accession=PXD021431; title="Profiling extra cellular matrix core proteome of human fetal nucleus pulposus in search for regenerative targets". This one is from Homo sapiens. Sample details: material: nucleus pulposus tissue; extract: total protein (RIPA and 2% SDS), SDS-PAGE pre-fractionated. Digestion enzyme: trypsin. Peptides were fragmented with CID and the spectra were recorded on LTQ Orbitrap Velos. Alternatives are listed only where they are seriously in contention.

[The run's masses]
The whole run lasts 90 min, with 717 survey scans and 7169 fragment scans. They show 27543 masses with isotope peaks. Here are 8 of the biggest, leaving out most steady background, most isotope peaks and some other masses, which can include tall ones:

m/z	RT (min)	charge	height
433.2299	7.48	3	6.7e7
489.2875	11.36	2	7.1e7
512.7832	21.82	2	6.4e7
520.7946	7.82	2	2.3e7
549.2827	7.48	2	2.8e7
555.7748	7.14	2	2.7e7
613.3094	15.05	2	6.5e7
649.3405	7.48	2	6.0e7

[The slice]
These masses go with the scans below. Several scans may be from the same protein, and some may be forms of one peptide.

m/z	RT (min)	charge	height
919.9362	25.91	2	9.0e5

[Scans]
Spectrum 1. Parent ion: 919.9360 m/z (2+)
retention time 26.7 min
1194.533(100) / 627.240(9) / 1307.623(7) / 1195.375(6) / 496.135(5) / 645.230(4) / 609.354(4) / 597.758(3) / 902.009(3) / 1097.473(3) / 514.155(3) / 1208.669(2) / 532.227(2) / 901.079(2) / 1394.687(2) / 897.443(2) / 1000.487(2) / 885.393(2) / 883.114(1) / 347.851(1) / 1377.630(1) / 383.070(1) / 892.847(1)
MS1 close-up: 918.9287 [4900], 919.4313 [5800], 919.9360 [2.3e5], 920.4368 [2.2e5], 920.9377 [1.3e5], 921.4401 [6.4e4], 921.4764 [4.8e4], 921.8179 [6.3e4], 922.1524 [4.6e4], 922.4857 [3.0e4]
What each peak is: y9^2 at 597.758; y6 at 885.393; y8 at 1097.473; y9 at 1194.533; y10 at 1307.623; b12 at 1377.630; y11 at 1394.687
Peptide: ISE[+14.0157]TSLPPDMYEC[+71.0371]LR, 0.35
Protein: Lumican (LUM, P51884), if the peptide is right

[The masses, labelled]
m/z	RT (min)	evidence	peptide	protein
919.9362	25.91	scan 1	ISE[+14.0157]TSLPPDMYEC[+71.0371]LR (only a guess)	LUM, if the peptide is right